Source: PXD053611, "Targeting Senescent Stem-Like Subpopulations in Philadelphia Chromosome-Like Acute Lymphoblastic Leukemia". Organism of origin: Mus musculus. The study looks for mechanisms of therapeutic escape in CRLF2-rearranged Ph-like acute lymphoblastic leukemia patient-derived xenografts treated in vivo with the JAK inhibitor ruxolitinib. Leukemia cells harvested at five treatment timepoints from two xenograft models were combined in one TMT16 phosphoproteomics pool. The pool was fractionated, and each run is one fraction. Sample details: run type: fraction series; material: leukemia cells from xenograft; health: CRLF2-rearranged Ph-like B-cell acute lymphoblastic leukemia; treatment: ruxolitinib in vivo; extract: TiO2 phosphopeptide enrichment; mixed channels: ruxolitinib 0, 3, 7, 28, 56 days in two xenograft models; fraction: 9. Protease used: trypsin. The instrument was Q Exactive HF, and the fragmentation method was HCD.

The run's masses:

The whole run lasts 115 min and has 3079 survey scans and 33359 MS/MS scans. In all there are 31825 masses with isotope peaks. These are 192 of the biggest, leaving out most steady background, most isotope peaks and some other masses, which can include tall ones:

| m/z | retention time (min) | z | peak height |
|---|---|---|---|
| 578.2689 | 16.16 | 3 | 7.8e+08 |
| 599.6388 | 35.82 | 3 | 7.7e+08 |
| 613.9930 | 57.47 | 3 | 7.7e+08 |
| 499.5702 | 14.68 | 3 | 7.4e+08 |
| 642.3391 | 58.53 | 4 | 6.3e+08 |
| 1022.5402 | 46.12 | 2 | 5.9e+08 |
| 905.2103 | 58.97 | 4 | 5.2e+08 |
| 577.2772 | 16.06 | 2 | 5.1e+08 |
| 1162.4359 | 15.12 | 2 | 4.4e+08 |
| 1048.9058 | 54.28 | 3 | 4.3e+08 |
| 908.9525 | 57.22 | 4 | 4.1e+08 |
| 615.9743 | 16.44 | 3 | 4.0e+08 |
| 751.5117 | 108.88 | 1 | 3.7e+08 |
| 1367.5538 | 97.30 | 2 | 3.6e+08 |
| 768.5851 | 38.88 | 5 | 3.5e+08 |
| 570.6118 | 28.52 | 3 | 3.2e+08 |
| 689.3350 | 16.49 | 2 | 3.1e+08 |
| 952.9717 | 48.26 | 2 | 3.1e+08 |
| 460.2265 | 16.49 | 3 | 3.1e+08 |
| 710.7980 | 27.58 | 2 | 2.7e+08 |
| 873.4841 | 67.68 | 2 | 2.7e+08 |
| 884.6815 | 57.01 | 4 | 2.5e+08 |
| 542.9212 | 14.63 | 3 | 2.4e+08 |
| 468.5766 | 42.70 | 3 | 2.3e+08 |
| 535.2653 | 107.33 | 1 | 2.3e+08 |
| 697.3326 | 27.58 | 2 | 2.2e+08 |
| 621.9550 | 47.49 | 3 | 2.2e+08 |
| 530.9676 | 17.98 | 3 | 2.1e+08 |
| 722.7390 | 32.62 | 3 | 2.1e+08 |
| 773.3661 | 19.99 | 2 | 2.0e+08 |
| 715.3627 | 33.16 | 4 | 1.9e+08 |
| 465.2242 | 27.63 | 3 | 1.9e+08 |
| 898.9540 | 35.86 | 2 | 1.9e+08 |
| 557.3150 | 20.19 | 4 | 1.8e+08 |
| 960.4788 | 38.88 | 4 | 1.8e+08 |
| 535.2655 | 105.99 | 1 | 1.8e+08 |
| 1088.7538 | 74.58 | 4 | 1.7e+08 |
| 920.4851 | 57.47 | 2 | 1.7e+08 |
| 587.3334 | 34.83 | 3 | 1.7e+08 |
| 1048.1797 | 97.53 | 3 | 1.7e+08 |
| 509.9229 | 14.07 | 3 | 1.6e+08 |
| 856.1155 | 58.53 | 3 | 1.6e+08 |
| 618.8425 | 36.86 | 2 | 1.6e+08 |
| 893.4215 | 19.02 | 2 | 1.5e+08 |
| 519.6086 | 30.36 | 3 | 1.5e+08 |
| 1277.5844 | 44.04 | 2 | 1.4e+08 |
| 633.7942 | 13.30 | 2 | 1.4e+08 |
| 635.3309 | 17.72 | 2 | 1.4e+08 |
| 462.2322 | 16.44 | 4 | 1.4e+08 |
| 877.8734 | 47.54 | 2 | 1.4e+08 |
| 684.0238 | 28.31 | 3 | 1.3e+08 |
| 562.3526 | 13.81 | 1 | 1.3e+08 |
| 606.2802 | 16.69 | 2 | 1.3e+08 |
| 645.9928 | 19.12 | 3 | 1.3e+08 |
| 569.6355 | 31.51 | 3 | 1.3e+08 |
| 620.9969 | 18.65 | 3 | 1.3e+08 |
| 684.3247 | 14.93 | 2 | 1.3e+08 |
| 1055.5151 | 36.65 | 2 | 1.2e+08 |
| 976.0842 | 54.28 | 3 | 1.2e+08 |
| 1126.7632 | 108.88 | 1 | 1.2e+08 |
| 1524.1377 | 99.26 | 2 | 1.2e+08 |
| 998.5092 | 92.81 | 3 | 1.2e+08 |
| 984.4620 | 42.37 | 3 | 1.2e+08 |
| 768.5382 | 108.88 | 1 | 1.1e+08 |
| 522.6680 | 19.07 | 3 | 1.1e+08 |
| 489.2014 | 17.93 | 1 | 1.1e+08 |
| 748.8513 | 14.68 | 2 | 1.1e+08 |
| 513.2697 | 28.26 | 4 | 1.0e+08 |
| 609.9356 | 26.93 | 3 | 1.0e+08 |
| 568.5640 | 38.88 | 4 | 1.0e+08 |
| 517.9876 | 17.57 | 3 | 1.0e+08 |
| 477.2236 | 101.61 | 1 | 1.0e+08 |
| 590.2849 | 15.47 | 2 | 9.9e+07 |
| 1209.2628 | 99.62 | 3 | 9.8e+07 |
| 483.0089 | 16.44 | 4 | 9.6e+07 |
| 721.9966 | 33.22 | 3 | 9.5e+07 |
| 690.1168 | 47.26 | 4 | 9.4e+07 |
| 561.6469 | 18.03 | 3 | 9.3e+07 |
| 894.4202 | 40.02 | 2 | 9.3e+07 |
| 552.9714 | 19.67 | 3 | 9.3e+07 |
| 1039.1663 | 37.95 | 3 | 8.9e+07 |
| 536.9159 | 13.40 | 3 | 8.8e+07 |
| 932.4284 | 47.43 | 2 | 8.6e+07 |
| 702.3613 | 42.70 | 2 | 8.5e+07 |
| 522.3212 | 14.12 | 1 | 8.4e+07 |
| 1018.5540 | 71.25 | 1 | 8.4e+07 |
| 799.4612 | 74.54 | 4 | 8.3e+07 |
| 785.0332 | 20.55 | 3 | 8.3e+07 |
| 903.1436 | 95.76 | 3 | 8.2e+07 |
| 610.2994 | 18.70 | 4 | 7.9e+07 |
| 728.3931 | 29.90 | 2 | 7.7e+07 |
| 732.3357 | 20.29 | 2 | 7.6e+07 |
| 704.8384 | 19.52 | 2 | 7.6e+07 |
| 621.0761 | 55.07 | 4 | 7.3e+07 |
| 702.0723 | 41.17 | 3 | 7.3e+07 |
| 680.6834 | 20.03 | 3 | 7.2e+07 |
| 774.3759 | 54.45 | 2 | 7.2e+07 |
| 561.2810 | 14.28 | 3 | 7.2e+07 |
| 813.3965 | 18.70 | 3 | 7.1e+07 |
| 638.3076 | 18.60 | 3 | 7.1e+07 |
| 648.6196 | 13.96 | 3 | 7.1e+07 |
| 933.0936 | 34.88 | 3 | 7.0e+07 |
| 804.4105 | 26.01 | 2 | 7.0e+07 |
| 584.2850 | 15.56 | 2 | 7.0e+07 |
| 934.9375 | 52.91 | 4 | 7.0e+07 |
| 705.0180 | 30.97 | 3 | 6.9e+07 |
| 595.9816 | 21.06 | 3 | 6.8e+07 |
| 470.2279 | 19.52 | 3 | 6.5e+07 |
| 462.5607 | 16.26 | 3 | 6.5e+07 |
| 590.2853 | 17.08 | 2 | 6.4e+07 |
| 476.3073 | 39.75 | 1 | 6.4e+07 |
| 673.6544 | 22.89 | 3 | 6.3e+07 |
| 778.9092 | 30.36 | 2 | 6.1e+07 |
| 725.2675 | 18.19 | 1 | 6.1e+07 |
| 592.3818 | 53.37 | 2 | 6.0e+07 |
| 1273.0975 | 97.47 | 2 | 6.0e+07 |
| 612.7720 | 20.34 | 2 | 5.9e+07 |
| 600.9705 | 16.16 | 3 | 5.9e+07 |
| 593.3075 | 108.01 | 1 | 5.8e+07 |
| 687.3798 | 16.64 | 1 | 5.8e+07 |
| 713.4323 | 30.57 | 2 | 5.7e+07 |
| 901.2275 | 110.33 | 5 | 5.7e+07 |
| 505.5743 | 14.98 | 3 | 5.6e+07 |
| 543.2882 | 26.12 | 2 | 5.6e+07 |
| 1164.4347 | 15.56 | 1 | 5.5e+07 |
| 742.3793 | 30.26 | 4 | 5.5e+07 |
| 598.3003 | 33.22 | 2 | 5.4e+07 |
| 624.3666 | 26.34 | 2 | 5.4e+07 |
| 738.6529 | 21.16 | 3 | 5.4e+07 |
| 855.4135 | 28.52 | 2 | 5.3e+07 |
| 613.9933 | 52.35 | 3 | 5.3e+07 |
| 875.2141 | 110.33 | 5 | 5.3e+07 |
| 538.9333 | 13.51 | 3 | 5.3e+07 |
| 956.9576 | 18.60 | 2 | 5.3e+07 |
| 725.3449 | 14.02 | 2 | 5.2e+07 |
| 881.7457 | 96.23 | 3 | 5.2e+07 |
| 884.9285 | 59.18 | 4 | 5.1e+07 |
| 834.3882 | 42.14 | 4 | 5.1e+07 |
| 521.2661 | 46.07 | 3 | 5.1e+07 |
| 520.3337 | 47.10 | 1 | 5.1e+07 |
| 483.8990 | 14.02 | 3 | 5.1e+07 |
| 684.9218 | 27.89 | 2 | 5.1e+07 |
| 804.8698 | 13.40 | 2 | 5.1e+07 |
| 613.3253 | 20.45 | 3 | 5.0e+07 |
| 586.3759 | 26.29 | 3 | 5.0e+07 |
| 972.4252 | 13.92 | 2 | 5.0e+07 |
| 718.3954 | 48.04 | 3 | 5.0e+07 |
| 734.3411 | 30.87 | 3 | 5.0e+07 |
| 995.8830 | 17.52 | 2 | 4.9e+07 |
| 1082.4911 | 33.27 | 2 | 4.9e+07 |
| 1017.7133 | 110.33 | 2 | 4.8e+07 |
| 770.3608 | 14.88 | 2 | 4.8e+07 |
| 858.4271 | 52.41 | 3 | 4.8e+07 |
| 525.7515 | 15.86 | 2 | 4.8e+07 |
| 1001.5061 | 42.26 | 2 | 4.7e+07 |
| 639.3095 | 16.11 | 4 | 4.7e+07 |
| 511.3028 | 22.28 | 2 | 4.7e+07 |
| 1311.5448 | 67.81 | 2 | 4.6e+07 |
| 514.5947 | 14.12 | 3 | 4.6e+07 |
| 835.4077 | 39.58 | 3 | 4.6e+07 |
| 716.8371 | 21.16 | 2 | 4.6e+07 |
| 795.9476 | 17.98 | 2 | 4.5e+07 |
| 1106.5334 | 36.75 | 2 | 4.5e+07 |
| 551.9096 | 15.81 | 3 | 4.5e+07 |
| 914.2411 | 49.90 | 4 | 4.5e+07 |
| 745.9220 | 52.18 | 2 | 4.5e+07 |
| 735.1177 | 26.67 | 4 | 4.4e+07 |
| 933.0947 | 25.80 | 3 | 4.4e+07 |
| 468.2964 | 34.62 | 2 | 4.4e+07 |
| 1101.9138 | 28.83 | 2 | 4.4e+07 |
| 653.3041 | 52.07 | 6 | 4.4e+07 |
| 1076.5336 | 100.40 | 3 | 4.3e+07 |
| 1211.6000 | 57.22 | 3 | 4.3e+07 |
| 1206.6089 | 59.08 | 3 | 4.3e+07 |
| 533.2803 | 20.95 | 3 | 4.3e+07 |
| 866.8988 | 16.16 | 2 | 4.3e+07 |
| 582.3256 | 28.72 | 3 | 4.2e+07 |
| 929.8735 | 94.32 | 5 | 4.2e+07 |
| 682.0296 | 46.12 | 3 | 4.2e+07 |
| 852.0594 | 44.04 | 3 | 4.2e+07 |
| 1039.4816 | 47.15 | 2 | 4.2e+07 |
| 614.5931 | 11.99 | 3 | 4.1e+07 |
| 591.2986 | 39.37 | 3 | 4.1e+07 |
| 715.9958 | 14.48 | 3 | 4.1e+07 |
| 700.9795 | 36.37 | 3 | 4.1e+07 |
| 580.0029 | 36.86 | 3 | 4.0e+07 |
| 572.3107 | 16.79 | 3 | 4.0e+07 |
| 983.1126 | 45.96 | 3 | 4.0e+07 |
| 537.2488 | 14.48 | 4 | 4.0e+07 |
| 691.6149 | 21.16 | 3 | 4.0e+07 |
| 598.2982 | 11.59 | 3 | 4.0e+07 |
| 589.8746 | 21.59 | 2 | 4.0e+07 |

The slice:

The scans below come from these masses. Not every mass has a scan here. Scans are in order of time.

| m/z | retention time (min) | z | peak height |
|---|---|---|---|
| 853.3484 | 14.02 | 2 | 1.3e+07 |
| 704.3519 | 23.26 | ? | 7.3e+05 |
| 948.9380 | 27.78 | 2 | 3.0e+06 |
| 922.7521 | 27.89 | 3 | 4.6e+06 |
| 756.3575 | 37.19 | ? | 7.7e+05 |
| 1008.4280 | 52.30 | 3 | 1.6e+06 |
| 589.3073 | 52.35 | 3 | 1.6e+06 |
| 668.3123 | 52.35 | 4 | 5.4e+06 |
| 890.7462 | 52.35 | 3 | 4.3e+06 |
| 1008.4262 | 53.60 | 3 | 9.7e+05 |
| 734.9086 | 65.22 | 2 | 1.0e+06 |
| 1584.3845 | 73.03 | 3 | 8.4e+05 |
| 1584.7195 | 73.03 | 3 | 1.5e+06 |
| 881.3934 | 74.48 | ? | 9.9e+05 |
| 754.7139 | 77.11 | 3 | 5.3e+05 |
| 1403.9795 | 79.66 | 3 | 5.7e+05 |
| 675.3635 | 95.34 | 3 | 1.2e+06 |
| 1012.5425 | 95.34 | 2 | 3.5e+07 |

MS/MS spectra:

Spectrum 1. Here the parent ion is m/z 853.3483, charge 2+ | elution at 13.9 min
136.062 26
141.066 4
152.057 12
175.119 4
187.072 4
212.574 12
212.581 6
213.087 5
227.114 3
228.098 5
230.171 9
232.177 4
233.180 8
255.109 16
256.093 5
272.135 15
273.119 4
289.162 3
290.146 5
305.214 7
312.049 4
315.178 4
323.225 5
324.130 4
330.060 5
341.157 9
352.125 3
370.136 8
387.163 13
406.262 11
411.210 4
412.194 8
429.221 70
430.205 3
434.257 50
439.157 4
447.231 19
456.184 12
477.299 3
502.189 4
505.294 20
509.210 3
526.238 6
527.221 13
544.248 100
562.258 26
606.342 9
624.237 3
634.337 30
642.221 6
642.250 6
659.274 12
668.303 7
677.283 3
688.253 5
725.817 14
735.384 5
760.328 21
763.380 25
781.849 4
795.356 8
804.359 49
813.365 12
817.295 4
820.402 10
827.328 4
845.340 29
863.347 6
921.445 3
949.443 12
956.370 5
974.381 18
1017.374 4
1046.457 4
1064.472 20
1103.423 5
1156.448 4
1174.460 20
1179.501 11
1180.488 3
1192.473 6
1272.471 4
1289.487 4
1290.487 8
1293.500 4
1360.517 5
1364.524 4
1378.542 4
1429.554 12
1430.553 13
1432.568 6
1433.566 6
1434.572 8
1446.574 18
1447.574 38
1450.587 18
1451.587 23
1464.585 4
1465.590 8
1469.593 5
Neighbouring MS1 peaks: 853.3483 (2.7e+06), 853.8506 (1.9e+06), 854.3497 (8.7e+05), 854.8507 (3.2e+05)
Call: [+304.2071]-EY[+79.9663]LC[+58.0055]LDNS[+79.9663]AR [90%]
Ion assignments: y1 +R at 175.12 | y5 at 642.22 | b1 +[+304.2071]-E at 434.26 | b2 +Y[+79.9663] at 677.28 | b5 +LC[+58.0055]L at 1064.47 | b6 +D at 1179.50 | y3-98 at 315.18 | y4-98 at 429.22 | y5-98 at 544.25 | y9-98 at 1174.46 | b2-18 at 659.27 | b5-18 at 1046.46 | a1 at 406.26 | p-98^2 at 804.36 | intact tag at 305.21

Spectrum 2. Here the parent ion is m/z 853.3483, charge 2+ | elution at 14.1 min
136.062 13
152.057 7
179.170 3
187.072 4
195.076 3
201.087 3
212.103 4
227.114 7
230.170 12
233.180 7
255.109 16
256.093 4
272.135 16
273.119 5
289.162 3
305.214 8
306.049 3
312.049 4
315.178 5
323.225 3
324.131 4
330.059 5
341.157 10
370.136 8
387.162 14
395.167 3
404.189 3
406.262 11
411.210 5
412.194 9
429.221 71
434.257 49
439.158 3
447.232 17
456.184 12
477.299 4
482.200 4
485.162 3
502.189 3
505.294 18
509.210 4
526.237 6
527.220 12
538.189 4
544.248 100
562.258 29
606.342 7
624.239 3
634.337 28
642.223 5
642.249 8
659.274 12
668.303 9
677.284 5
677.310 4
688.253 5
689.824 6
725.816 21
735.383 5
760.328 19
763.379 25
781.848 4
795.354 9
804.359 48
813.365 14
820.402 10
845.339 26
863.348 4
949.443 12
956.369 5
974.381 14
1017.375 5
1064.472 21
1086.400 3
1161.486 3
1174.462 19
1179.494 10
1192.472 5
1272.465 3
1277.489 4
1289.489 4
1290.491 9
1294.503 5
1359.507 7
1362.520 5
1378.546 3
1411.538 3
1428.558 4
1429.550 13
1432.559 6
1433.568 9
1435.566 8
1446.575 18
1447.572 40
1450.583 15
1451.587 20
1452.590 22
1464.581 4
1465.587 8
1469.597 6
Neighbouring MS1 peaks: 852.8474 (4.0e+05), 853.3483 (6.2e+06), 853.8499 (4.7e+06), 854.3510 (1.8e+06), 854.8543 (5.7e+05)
The same precursor as scan 1 and at about the same time. Shared peaks include scan 1's b1, b2, b5, b6 and y5.
Call: [+304.2071]-EY[+79.9663]LC[+58.0055]LDNS[+79.9663]AR [90%]
Ion assignments: y5 at 642.22 | b1 +[+304.2071]-E at 434.26 | b2 +Y[+79.9663] at 677.28 | b5 +LC[+58.0055]L at 1064.47 | b6 +D at 1179.49 | y3-98 at 315.18 | y4-98 at 429.22 | y5-98 at 544.25 | y9-98 at 1174.46 | b2-18 at 659.27 | b6-18 at 1161.49 | a1 at 406.26 | p-98^2 at 804.36 | intact tag at 305.21

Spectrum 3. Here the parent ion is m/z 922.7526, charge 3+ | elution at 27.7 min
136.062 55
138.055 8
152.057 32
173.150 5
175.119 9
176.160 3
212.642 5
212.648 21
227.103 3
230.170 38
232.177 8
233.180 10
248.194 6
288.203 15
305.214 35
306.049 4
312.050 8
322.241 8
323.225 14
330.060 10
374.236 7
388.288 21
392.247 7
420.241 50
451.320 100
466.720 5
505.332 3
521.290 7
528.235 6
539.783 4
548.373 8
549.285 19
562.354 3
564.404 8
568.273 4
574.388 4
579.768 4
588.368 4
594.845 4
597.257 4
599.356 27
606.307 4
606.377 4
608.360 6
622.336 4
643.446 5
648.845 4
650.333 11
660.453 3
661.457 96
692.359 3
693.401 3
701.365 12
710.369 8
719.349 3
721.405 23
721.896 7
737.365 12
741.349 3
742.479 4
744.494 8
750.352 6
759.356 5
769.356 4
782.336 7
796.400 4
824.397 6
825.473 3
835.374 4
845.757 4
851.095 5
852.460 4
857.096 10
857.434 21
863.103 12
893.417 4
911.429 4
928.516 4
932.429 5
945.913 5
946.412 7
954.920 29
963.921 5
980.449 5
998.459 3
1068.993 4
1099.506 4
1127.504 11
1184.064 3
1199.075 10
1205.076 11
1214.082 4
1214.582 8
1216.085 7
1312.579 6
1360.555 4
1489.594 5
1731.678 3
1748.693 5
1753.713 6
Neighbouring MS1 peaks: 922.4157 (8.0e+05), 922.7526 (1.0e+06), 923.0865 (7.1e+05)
Call: [+304.2071]-DETSSSSEANS[+79.9663]RC[+58.0055]QT[+79.9663]PIK[+304.2071] [90%]
Ion assignments: y1 +K[+304.2071] at 451.32 | y2 +I at 564.40 | y3 +P at 661.46 | b1 +[+304.2071]-D at 420.24 | b2 +E at 549.29 | b3 +T at 650.33 | b4 +S at 737.37 | b5 +S at 824.40 | b6 +S at 911.43 | b7 +S at 998.46 | b8 +E at 1127.50 | b10 +AN at 1312.58 | y3-18 at 643.45 | y4-98 at 744.49 | b4-18 at 719.35 | b6-18 at 893.42 | b7-18 at 980.45 | b12-98^2 at 769.36 | a1 at 392.25 | a2 at 521.29 | a3 at 622.34 | a5 at 796.40 | a8 at 1099.51 | intact tag at 305.21

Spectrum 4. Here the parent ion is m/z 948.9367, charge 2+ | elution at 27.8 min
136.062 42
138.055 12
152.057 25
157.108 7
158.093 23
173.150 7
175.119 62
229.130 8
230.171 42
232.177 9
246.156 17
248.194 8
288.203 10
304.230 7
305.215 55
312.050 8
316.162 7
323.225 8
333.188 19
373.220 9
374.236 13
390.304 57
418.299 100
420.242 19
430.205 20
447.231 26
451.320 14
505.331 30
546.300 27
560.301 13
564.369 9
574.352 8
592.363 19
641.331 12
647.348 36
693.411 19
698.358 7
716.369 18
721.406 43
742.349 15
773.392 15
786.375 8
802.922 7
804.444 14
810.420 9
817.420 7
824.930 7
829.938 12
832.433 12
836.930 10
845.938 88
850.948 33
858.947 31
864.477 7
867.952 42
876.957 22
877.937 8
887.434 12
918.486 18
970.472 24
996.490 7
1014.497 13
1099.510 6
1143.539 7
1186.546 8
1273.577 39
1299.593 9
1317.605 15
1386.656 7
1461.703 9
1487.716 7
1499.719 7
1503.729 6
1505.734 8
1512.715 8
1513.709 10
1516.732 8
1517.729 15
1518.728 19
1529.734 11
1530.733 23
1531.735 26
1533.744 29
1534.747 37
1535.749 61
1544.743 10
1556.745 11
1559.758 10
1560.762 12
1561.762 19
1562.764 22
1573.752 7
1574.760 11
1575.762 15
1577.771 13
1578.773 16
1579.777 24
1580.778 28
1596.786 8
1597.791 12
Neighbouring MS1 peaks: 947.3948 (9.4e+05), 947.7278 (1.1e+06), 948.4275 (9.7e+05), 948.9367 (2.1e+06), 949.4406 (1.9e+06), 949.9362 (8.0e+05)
Call: [TMTpro]-LSSEM[Oxidation]NTS[Phospho]TVNSAR [85%]; [TMTpro]-LSSEM[Oxidation]NT[Phospho]STVNSAR [5%]; [TMTpro]-LSSEM[Oxidation]NTST[Phospho]VNSAR [5%]
Same sequence; the site is what is uncertain.
Ion assignments (first sequence): y1 +R at 175.12 | y2 +A at 246.16 | y3 +S at 333.19 | y4 +N at 447.23 | y5 +V at 546.30 | y6 +T at 647.35 | b1 +[TMTpro]-L at 418.30 | b2 +S at 505.33 | b3 +S at 592.36 | b4 +E at 721.41 | y1-18 at 157.11 | y1-17 at 158.09 | y2-17 at 229.13 | y3-17 at 316.16 | y4-17 at 430.21 | y7-98 at 716.37 | y8-98 at 817.42 | b3-18 at 574.35 | b5-64 at 804.44 | b6-64 at 918.49 | b10-64 at 1386.66 | a1 at 390.30 | a3 at 564.37 | a4 at 693.41 | intact tag at 305.22

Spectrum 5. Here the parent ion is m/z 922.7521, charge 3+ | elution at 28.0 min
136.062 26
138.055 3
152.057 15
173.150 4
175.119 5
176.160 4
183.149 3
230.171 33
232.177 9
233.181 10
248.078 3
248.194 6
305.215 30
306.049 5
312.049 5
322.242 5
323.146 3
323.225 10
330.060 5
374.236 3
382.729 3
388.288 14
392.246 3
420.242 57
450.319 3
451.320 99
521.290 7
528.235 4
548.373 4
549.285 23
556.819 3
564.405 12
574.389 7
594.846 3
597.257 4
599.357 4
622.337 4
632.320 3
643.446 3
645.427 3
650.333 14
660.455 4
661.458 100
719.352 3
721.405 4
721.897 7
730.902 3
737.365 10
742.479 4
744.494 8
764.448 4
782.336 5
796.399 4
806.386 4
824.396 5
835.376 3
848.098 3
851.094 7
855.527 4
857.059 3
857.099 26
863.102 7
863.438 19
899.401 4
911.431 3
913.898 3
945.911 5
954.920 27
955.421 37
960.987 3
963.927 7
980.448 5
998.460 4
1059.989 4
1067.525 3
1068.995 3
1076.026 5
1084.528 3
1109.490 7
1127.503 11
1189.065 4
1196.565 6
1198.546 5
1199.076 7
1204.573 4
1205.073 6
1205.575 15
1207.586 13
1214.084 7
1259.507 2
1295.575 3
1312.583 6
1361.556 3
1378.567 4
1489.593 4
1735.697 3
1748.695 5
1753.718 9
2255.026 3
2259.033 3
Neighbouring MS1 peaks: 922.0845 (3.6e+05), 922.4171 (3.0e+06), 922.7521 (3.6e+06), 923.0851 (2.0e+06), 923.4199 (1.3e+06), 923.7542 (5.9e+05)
The same precursor as scan 3 and at about the same time. The peaks in common include that scan's b5, b6, b7, b8, b10, y1, y2 and y3.
Call: [+304.2071]-DETSSSSEANS[+79.9663]RC[+58.0055]QT[+79.9663]PIK[+304.2071] [90%]
Ion assignments: y1 +K[+304.2071] at 451.32 | y2 +I at 564.41 | y3 +P at 661.46 | b1 +[+304.2071]-D at 420.24 | b2 +E at 549.29 | b3 +T at 650.33 | b4 +S at 737.37 | b5 +S at 824.40 | b6 +S at 911.43 | b7 +S at 998.46 | b8 +E at 1127.50 | b9 +A at 1198.55 | b10 +N at 1312.58 | y3-18 at 643.45 | y4-98 at 744.49 | b3-18 at 632.32 | b4-18 at 719.35 | b5-18 at 806.39 | b7-18 at 980.45 | b14-98^2 at 913.90 | a1 at 392.25 | a2 at 521.29 | a3 at 622.34 | a5 at 796.40 | intact tag at 305.22

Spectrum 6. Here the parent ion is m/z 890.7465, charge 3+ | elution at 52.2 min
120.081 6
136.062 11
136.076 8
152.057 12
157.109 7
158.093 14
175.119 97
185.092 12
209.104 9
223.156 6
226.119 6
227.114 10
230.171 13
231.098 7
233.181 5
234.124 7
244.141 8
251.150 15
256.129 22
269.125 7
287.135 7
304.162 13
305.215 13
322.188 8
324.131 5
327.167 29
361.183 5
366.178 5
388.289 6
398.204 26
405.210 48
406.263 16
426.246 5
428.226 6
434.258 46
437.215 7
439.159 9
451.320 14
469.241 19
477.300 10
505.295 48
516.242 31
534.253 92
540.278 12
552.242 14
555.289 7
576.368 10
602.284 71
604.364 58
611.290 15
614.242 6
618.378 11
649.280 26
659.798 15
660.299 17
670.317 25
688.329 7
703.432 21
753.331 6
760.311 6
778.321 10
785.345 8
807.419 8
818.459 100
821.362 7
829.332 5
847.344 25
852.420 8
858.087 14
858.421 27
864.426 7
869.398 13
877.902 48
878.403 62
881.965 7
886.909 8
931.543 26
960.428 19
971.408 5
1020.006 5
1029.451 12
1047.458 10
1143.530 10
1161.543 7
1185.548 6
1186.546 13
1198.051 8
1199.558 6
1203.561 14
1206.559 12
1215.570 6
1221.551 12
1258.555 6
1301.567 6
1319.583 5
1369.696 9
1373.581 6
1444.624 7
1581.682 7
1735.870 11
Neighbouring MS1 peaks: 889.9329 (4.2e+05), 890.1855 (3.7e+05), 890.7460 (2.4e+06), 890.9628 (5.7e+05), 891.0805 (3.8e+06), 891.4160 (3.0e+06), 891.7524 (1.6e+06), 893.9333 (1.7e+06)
Call: [TMTpro]-EAVVDLHADDSRIS[Phospho]EDETER [95%]
Ion assignments: y1 +R at 175.12 | y2 +E at 304.16 | y3 +T at 405.21 | y4 +E at 534.25 | y5 +D at 649.28 | y6 +E at 778.32 | b1 +[TMTpro]-E at 434.26 | b2 +A at 505.30 | b3 +V at 604.36 | b4 +V at 703.43 | b5 +D at 818.46 | b6 +L at 931.54 | b10 at 1369.70 | y1-18 at 157.11 | y1-17 at 158.09 | y2-17 at 287.14 | y4-18 at 516.24 | y6-18 at 760.31 | y7-98 at 847.34 | y8-98 at 960.43 | y10-98 at 1203.56 | y10-98^2 at 602.28 | y11-98^2 at 659.80 | y14-98^2 at 821.36 | y15-98^2 at 877.90 | b16-98^2 at 1020.01 | a1 at 406.26 | a2 at 477.30 | a3 at 576.37 | p-98^3 at 858.09 | int(HA) at 209.10 | int(LH-28) at 223.16 | int(ET) at 231.10 | int(SR) at 244.14 | int(LH) at 251.15 | int(LHA) at 322.19 | int(HAD) at 324.13 | int(DLH) at 366.18 | int(DLHA) at 437.22 | int(HADD) at 439.16 | intact tag at 305.22 | y11-98^2+i at 660.30 | p-98^3+i at 858.42 | y15-98^2+i at 878.40

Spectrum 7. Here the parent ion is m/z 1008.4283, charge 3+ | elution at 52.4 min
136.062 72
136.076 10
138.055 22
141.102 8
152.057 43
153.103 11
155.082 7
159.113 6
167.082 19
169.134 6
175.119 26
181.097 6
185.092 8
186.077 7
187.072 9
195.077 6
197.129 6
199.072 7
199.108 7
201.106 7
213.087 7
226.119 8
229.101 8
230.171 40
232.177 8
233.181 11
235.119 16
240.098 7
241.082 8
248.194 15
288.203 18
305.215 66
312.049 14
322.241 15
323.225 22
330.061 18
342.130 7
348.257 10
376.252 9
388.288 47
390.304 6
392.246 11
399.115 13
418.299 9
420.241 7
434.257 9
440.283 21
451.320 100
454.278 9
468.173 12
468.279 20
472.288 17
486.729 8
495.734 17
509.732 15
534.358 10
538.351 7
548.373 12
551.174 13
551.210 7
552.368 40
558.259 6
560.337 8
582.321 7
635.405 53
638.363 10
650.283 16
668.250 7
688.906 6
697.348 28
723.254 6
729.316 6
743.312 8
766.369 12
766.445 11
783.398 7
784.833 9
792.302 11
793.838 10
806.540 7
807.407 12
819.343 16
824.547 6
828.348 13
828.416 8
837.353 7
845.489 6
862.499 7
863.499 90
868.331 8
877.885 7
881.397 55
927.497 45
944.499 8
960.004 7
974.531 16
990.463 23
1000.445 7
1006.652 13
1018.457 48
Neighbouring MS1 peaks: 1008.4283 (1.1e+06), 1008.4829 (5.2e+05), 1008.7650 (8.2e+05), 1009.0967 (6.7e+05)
Call: [TMTpro]-YGGDS[Phospho]DHPS[Phospho]DGETSVQPMM[Oxidation]TK[TMTpro] [80%]; [TMTpro]-YGGDS[Phospho]DHPSDGETS[Phospho]VQPMM[Oxidation]TK[TMTpro] [10%]; [TMTpro]-YGGDS[Phospho]DHPSDGET[Phospho]SVQPMM[Oxidation]TK[TMTpro] [5%]
Same sequence; the site is what is uncertain.
Ion assignments (first sequence): y1 +K[TMTpro] at 451.32 | y2 +T at 552.37 | y5 +PMM[Oxidation] at 927.50 | b1 +[TMTpro]-Y at 468.28 | b3 +GG at 582.32 | b4 +D at 697.35 | y2-18 at 534.36 | y3-64 at 635.41 | y4-64 at 766.45 | y5-64 at 863.50 | b5-98 at 766.37 | b6-98 at 881.40 | b7-98 at 1018.46 | b7-98^2 at 509.73 | b8-98^2 at 558.26 | b12-98^2 at 792.30 | a1 at 440.28 | imm. Y at 136.08 | intact tag at 305.22

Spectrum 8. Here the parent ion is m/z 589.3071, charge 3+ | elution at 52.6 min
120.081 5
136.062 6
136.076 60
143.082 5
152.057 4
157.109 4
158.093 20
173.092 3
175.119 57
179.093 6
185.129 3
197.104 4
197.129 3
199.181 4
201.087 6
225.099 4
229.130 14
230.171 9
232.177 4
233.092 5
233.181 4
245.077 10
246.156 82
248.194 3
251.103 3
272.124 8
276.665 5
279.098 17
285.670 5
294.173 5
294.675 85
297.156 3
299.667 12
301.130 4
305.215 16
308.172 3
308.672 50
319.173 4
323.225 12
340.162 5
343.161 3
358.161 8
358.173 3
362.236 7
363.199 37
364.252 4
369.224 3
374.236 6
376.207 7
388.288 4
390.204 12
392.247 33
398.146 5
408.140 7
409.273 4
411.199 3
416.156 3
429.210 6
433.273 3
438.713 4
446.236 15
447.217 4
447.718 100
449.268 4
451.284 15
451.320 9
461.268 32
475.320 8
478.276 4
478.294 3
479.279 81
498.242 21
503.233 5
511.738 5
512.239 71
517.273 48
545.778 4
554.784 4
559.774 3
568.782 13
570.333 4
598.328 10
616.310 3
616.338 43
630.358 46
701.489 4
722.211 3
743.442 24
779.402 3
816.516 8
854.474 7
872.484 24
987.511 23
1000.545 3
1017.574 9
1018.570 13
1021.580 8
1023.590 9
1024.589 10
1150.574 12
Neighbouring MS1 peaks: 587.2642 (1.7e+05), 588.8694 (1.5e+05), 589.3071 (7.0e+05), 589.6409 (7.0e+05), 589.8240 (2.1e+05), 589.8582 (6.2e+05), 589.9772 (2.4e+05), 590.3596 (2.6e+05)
Call: [TMTpro]-SSHYDELLAAEAR [99%]
Ion assignments: y1 +R at 175.12 | y2 +A at 246.16 | y4 +AE at 446.24 | y5 +A at 517.27 | y6 +L at 630.36 | y7 +L at 743.44 | y8 +E at 872.48 | y9 +D at 987.51 | y10 +Y at 1150.57 | b1 +[TMTpro]-S at 392.25 | b2 +S at 479.28 | b3 +H at 616.34 | b3^2 at 308.67 | b4 +Y at 779.40 | b4^2 at 390.20 | b5^2 +D at 447.72 | b6^2 +E at 512.24 | b7^2 +L at 568.78 | y1-18 at 157.11 | y1-17 at 158.09 | y2-17 at 229.13 | y3-17 at 358.17 | y4-17 at 429.21 | y8-18 at 854.47 | b2-18 at 461.27 | b3-18 at 598.33 | b3-18^2 at 299.67 | b5-18^2 at 438.71 | b6-18^2 at 503.23 | b7-18^2 at 559.77 | a1 at 364.25 | a2 at 451.28 | int(AA) at 143.08 | int(AE-28) at 173.09 | int(LA) at 185.13 | int(SH-28) at 197.10 | int(AE) at 201.09 | int(SH) at 225.10 | int(DE) at 245.08 | int(YD-28) at 251.10 | int(AAE) at 272.12 | int(YD) at 279.10 | int(HY) at 301.13 | int(AAEA) at 343.16 | int(DEL) at 358.16 | int(YDE) at 408.14 | int(HYD) at 416.16 | imm. Y at 136.08 | intact tag at 305.22

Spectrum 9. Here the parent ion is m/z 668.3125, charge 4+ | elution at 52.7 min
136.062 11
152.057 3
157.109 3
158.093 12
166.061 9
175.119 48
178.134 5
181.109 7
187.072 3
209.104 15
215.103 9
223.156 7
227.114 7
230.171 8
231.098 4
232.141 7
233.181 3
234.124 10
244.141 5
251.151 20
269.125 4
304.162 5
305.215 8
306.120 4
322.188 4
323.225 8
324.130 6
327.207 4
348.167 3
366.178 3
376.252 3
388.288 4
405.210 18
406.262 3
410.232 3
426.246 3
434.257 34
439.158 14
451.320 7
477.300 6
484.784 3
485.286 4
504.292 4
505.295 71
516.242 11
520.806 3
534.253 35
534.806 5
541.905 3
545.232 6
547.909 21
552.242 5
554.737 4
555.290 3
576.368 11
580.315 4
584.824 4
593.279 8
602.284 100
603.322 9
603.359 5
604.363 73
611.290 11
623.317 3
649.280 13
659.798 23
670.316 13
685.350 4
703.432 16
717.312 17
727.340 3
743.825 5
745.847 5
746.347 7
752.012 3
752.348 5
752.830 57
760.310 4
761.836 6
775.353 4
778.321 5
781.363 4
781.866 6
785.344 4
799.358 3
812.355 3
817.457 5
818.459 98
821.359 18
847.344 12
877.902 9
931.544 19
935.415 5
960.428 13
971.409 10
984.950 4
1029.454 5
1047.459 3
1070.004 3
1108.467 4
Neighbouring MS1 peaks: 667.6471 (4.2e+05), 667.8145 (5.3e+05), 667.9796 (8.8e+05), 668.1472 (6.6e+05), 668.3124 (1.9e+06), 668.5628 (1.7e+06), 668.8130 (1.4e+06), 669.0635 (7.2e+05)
The same neutral mass as scan 6, at another charge and at about the same time. The peaks in common include that scan's b5, b6, y1, y2, y3, y4, y5 and y6.
Call: [TMTpro]-EAVVDLHADDSRIS[Phospho]EDETER [98%]
Ion assignments: y1 +R at 175.12 | y2 +E at 304.16 | y3 +T at 405.21 | y4 +E at 534.25 | y5 +D at 649.28 | y6 +E at 778.32 | b1 +[TMTpro]-E at 434.26 | b2 +A at 505.30 | b3 +V at 604.36 | b4 +V at 703.43 | b5 +D at 818.46 | b6 +L at 931.54 | b7^2 +H at 534.81 | b10^2 +ADD at 685.35 | y1-18 at 157.11 | y1-17 at 158.09 | y4-18 at 516.24 | y6-18 at 760.31 | y7-98 at 847.34 | y8-98 at 960.43 | y10-98^2 at 602.28 | y11-98^2 at 659.80 | y12-98^2 at 717.31 | y13-98^2 at 752.83 | y14-98^2 at 821.36 | y15-98^2 at 877.90 | y16-98^2 at 935.42 | y17-98^2 at 984.95 | y19-98^2 at 1070.00 | a1 at 406.26 | a2 at 477.30 | a3 at 576.37 | int(HA-28) at 181.11 | int(AD) at 187.07 | int(HA) at 209.10 | int(VD) at 215.10 | int(LH-28) at 223.16 | int(ET) at 231.10 | int(SR) at 244.14 | int(LH) at 251.15 | int(LHA) at 322.19 | int(HAD) at 324.13 | int(DLH) at 366.18 | int(HADD) at 439.16 | intact tag at 305.22

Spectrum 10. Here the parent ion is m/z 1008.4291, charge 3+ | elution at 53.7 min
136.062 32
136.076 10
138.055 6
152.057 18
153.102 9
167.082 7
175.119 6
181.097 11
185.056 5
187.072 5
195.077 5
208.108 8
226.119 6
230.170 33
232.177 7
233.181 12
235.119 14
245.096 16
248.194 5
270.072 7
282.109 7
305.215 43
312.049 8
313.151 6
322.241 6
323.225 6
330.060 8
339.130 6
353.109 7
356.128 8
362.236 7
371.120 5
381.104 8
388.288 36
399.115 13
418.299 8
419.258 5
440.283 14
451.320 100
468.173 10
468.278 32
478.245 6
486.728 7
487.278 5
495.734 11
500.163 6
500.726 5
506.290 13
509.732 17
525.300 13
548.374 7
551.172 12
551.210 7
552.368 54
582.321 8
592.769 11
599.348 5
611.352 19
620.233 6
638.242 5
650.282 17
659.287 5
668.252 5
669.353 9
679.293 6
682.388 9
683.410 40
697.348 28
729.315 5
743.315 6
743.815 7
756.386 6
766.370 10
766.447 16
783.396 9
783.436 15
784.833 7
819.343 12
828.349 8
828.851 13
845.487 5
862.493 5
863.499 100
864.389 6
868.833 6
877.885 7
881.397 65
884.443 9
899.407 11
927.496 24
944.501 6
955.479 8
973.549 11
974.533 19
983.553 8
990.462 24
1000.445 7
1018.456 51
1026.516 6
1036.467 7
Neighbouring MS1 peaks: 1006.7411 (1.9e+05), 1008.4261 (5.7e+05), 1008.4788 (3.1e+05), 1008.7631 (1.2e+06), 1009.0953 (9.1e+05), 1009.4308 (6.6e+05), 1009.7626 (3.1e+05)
Call: [TMTpro]-YGGDS[Phospho]DHPSDGETS[Phospho]VQPM[Oxidation]MTK[TMTpro] [50%]; [TMTpro]-YGGDS[Phospho]DHPSDGET[Phospho]SVQPM[Oxidation]MTK[TMTpro] [30%]; [TMTpro]-YGGDSDHPS[Phospho]DGETS[Phospho]VQPM[Oxidation]MTK[TMTpro] [10%]; [TMTpro]-YGGDS[Phospho]DHPS[Phospho]DGETSVQPM[Oxidation]MTK[TMTpro] [5%]
Same sequence; the site is what is uncertain.
Ion assignments (first sequence): y1 +K[TMTpro] at 451.32 | y2 +T at 552.37 | y3 +M at 683.41 | y5 +PM[Oxidation] at 927.50 | b1 +[TMTpro]-Y at 468.28 | b2 +G at 525.30 | b3 +G at 582.32 | b4 +D at 697.35 | y4-64 at 766.45 | y5-64 at 863.50 | b5-98 at 766.37 | b6-98 at 881.40 | b7-98 at 1018.46 | b7-98^2 at 509.73 | b10-98^2 at 659.29 | a1 at 440.28 | a4 at 669.35 | imm. Y at 136.08 | intact tag at 305.22

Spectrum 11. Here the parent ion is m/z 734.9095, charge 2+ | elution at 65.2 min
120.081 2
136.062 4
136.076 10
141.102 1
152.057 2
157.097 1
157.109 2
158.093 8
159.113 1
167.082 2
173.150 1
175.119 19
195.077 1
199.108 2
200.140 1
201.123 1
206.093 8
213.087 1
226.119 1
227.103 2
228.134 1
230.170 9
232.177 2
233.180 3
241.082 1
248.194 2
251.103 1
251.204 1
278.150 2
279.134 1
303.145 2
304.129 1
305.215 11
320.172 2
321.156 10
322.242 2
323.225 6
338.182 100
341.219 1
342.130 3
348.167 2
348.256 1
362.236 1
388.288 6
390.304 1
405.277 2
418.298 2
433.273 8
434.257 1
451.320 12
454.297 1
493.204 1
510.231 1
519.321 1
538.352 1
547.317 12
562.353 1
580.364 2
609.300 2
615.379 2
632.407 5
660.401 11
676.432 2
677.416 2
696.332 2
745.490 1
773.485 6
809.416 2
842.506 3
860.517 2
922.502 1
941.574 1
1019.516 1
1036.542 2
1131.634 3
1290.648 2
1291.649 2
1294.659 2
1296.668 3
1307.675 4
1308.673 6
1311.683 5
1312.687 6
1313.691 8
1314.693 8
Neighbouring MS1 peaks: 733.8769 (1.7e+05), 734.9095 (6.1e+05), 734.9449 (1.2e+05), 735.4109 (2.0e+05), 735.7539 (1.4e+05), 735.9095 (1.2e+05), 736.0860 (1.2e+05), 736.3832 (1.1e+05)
Call: [TMTpro]-QNLLSVGDYR [99%]
Ion assignments: y1 +R at 175.12 | y2 +Y at 338.18 | y4 +GD at 510.23 | y5 +V at 609.30 | y6 +S at 696.33 | y7 +L at 809.42 | y8 +L at 922.50 | y9 +N at 1036.54 | b1 +[TMTpro]-Q at 433.27 | b2 +N at 547.32 | b3 +L at 660.40 | b4 +L at 773.49 | b5 +S at 860.52 | b8 +VGD at 1131.63 | y1-18 at 157.11 | y1-17 at 158.09 | y2-18 at 320.17 | y2-17 at 321.16 | y4-17 at 493.20 | y9-17 at 1019.52 | b5-18 at 842.51 | b6-18 at 941.57 | a1 at 405.28 | a2 at 519.32 | a3 at 632.41 | a4 at 745.49 | int(VG) at 157.10 | int(NL-28) at 200.14 | int(LS) at 201.12 | int(NL) at 228.13 | int(NLL) at 341.22 | imm. Y at 136.08 | intact tag at 305.22

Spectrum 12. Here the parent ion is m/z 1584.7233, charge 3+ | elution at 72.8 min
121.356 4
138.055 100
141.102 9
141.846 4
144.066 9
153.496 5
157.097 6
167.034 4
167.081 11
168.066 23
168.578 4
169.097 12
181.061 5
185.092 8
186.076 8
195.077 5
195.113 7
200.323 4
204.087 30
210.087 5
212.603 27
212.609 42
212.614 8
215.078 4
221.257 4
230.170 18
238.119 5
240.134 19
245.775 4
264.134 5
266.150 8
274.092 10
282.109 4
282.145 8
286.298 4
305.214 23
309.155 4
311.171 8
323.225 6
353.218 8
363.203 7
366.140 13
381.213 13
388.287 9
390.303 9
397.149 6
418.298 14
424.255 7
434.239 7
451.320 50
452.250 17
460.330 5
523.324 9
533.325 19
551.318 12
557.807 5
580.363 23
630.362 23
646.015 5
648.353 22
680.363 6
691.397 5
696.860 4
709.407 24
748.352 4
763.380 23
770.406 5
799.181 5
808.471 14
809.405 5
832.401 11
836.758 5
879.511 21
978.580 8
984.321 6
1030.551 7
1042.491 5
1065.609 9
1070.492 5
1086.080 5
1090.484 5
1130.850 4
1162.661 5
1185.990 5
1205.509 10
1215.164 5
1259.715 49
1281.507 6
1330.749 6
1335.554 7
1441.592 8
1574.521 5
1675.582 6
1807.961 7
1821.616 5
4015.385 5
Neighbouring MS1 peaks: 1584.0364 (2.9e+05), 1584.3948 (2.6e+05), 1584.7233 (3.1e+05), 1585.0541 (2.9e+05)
Call: [+304.2071]-LDDDS[+79.9663]EEDEESREC[+58.0055]QESTSSVANPSPAAAPPSVAVEEK[+304.2071] via the M+1 peak [80%]
Ion assignments: y1 +K[+304.2071] at 451.32 | y2 +E at 580.36 | y3 +E at 709.41 | y4 +V at 808.47 | y5 +A at 879.51 | y6 +V at 978.58 | y7 +S at 1065.61 | y8 +P at 1162.66 | y9 +P at 1259.72 | y9^2 at 630.36 | y10 +A at 1330.75 | b1 +[+304.2071]-L at 418.30 | b2 +D at 533.33 | b3 +D at 648.35 | b4 +D at 763.38 | y3-18 at 691.40 | b5-98 at 832.40 | b7-98 at 1090.48 | b8-98 at 1205.51 | a1 at 390.30 | int(PAA) at 240.13 | int(PSP-18) at 264.13 | int(APP) at 266.15 | int(PSP) at 282.15 | int(PAAA) at 311.17 | int(PPSV) at 381.21 | int(PPSVA) at 452.25 | int(PPSVAV) at 551.32 | intact tag at 305.21

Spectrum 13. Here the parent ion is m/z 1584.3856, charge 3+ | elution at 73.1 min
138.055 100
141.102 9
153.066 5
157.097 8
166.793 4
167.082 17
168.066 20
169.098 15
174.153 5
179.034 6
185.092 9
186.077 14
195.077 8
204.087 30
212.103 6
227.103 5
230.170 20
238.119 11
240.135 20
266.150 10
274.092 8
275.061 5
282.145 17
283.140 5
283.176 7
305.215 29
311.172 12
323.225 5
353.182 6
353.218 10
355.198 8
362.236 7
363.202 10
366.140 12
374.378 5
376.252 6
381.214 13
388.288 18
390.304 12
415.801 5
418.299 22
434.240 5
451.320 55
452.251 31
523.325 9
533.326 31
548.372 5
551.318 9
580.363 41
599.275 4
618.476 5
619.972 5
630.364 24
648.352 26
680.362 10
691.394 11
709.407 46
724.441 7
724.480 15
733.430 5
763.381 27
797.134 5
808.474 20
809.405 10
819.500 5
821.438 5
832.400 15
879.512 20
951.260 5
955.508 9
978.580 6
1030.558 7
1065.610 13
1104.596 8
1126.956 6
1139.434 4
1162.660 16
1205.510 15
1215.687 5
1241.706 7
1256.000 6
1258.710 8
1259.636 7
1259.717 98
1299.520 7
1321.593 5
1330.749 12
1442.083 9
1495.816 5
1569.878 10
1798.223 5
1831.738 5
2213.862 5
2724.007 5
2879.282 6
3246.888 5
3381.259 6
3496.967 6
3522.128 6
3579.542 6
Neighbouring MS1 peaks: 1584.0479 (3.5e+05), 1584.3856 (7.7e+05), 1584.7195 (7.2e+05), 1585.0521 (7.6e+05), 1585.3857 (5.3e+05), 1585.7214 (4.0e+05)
Call: [+304.2071]-LDDDS[+79.9663]EEDEESREC[+58.0055]QESTSSVANPSPAAAPPSVAVEEK[+304.2071] [80%]; [+304.2071]-LDDDSEEDEESREC[+58.0055]QESTSSVANPS[+79.9663]PAAAPPSVAVEEK[+304.2071] [5%]
Same sequence; the site is what is uncertain.
Ion assignments (first sequence): y1 +K[+304.2071] at 451.32 | y2 +E at 580.36 | y3 +E at 709.41 | y4 +V at 808.47 | y5 +A at 879.51 | y6 +V at 978.58 | y7 +S at 1065.61 | y8 +P at 1162.66 | y9 +P at 1259.72 | y9^2 at 630.36 | y10 +A at 1330.75 | y13 +PAA at 1569.88 | b1 +[+304.2071]-L at 418.30 | b2 +D at 533.33 | b3 +D at 648.35 | b4 +D at 763.38 | y3-18 at 691.39 | y9-18 at 1241.71 | b5-98 at 832.40 | b8-98 at 1205.51 | a1 at 390.30 | int(PA-28) at 141.10 | int(PS-28) at 157.10 | int(PS-18) at 167.08 | int(PA) at 169.10 | int(PS) at 185.09 | int(NP) at 212.10 | int(PAA) at 240.14 | int(APP) at 266.15 | int(PSP) at 282.15 | int(ANP) at 283.14 | int(PAAA) at 311.17 | int(PSPA) at 353.18 | int(PSVA) at 355.20 | int(PPSV) at 381.21 | int(PPSVA) at 452.25 | int(PPSVAV) at 551.32 | intact tag at 305.22

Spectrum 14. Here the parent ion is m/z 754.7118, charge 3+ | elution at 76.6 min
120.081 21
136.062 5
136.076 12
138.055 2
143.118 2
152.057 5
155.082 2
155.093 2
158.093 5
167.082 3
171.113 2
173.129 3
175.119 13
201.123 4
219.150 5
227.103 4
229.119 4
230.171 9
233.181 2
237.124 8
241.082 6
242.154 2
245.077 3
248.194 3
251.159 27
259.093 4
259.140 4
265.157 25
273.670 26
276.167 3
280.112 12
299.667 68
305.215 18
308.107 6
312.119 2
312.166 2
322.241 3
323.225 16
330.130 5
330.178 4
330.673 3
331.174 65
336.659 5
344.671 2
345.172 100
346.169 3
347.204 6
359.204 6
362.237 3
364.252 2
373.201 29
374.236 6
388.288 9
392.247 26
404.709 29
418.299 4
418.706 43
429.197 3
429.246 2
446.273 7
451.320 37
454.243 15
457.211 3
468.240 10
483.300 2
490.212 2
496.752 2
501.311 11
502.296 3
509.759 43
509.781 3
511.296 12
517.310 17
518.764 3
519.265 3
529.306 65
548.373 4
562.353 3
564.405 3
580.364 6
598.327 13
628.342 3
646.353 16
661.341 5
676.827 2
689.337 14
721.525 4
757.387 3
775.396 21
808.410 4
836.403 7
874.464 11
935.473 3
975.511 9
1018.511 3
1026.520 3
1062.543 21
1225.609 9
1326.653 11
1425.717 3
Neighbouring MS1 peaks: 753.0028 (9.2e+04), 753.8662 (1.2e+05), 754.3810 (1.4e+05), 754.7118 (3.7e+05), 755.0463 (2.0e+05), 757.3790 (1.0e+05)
Call: [+304.2071]-SHC[+58.0055]FVTYSTVEEAVATR [90%]
Ion assignments: y1 +R at 175.12 | y2 +T at 276.17 | y3 +A at 347.20 | y4 +V at 446.27 | y5 +A at 517.31 | y6 +E at 646.35 | y7 +E at 775.40 | y8 +V at 874.46 | y9 +T at 975.51 | y10 +S at 1062.54 | y11 +Y at 1225.61 | y12 +T at 1326.65 | y13 +V at 1425.72 | b1 +[+304.2071]-S at 392.25 | b2 +H at 529.31 | b2^2 at 265.16 | y1-17 at 158.09 | y2-17 at 259.14 | y3-17 at 330.18 | y4-17 at 429.25 | y6-18 at 628.34 | y7-18 at 757.39 | b2-18 at 511.30 | b3-18^2 at 336.66 | a1 at 364.25 | a2 at 501.31 | int(EEA-18) at 312.12 | int(EEA) at 330.13 | int(VEEA) at 429.20 | imm. F at 120.08 | imm. Y at 136.08 | intact tag at 305.22

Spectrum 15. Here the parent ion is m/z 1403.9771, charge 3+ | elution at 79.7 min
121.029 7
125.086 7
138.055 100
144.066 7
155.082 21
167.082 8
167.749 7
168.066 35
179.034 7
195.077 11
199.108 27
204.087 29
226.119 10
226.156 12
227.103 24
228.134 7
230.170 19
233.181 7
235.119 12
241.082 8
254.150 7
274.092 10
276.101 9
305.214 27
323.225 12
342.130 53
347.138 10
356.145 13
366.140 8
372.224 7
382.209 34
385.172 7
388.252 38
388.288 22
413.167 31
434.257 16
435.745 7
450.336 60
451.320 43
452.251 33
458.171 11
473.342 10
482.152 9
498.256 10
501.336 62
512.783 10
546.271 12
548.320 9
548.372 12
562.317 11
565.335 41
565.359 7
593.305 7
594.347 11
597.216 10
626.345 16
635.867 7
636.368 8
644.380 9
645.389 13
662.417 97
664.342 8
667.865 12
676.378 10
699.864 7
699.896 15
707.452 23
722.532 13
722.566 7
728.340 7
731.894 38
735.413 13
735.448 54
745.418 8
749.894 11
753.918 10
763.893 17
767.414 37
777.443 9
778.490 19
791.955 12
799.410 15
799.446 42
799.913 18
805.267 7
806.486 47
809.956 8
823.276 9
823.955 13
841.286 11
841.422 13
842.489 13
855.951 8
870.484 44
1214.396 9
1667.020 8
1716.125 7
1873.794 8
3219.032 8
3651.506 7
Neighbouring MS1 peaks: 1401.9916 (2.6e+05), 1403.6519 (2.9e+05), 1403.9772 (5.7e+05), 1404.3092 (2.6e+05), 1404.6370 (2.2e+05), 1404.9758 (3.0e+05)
Call: [TMTpro]-M[Oxidation]LPHAPGVQM[Oxidation]QAIPEDAIPEES[Phospho]GDEDEEDPDK[TMTpro] [90%]
Ion assignments: y1 +K[TMTpro] at 451.32 | b1 +[TMTpro]-M[Oxidation] at 452.25 | b2 +L at 565.34 | b4 +PH at 799.45 | b5 +A at 870.48 | b5^2 at 435.75 | b7^2 +PG at 512.78 | b8^2 +V at 562.32 | b9^2 +Q at 626.35 | b10^2 +M[Oxidation] at 699.86 | b11^2 +Q at 763.89 | b12^2 +A at 799.41 | b13^2 +I at 855.95 | y3-18 at 645.39 | b2-64 at 501.34 | b3-18 at 644.38 | b4-64 at 735.45 | b5-64 at 806.49 | a5 at 842.49 | intact tag at 305.21 | b12^2+i at 799.91

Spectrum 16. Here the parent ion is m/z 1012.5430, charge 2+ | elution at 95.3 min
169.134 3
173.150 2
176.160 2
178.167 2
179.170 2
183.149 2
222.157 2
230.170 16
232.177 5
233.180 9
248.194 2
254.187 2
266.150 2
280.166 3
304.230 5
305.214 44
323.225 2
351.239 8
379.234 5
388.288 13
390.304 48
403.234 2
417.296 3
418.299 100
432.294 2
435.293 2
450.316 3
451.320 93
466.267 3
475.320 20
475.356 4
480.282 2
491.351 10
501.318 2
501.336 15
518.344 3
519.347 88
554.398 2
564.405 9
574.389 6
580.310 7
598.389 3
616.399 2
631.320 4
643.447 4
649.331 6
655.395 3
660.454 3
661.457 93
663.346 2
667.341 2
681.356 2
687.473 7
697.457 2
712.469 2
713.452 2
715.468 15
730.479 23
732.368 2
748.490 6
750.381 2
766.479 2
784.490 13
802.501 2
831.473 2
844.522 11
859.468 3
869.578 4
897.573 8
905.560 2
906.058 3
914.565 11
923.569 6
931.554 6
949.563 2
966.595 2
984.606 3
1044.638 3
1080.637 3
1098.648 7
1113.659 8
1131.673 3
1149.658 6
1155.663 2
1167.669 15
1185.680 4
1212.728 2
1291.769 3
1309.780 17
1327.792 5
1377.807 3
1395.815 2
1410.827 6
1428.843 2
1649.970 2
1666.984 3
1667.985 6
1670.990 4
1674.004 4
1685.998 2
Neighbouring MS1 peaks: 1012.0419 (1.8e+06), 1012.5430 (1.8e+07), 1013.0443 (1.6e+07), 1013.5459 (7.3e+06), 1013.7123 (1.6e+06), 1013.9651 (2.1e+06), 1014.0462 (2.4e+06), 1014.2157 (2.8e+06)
Call: [TMTpro]-LTPVS[Phospho]LSNS[Phospho]PIK[TMTpro] [95%]
Ion assignments: y1 +K[TMTpro] at 451.32 | y2 +I at 564.41 | y3 +P at 661.46 | b1 +[TMTpro]-L at 418.30 | b2 +T at 519.35 | b3 +P at 616.40 | b4 +V at 715.47 | y3-18 at 643.45 | y4-98 at 730.48 | y5-98 at 844.52 | y6-98 at 931.55 | y7-98 at 1044.64 | b2-18 at 501.34 | b3-18 at 598.39 | b4-18 at 697.46 | b5-98 at 784.49 | b6-98 at 897.57 | b7-98 at 984.61 | b8-98 at 1098.65 | a1 at 390.30 | a2 at 491.35 | a4 at 687.47 | intact tag at 305.21

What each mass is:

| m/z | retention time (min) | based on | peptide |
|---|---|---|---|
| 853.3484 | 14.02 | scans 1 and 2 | [+304.2071]-EY[+79.9663]LC[+58.0055]LDNS[+79.9663]AR |
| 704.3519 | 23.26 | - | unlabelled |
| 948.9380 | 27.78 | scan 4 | [TMTpro]-LSSEM[Oxidation]NTS[Phospho]TVNSAR (site uncertain) |
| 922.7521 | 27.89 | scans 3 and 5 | [+304.2071]-DETSSSSEANS[+79.9663]RC[+58.0055]QT[+79.9663]PIK[+304.2071] |
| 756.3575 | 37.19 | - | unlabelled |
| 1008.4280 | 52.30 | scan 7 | [TMTpro]-YGGDS[Phospho]DHPS[Phospho]DGETSVQPMM[Oxidation]TK[TMTpro] (site uncertain) |
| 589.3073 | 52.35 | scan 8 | [TMTpro]-SSHYDELLAAEAR |
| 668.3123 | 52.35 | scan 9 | [TMTpro]-EAVVDLHADDSRIS[Phospho]EDETER |
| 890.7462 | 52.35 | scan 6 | [TMTpro]-EAVVDLHADDSRIS[Phospho]EDETER |
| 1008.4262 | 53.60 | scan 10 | [TMTpro]-YGGDS[Phospho]DHPSDGETS[Phospho]VQPM[Oxidation]MTK[TMTpro] (site uncertain) |
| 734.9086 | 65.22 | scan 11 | [TMTpro]-QNLLSVGDYR |
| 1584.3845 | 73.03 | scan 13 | [+304.2071]-LDDDS[+79.9663]EEDEESREC[+58.0055]QESTSSVANPSPAAAPPSVAVEEK[+304.2071] (site uncertain) |
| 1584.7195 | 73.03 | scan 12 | [+304.2071]-LDDDS[+79.9663]EEDEESREC[+58.0055]QESTSSVANPSPAAAPPSVAVEEK[+304.2071] via the M+1 peak (uncertain) |
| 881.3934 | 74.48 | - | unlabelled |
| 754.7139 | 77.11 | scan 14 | [+304.2071]-SHC[+58.0055]FVTYSTVEEAVATR |
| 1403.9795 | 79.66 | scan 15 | [TMTpro]-M[Oxidation]LPHAPGVQM[Oxidation]QAIPEDAIPEES[Phospho]GDEDEEDPDK[TMTpro] |
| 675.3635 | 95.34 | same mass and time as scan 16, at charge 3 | [TMTpro]-LTPVS[Phospho]LSNS[Phospho]PIK[TMTpro] |
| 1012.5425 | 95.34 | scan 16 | [TMTpro]-LTPVS[Phospho]LSNS[Phospho]PIK[TMTpro] |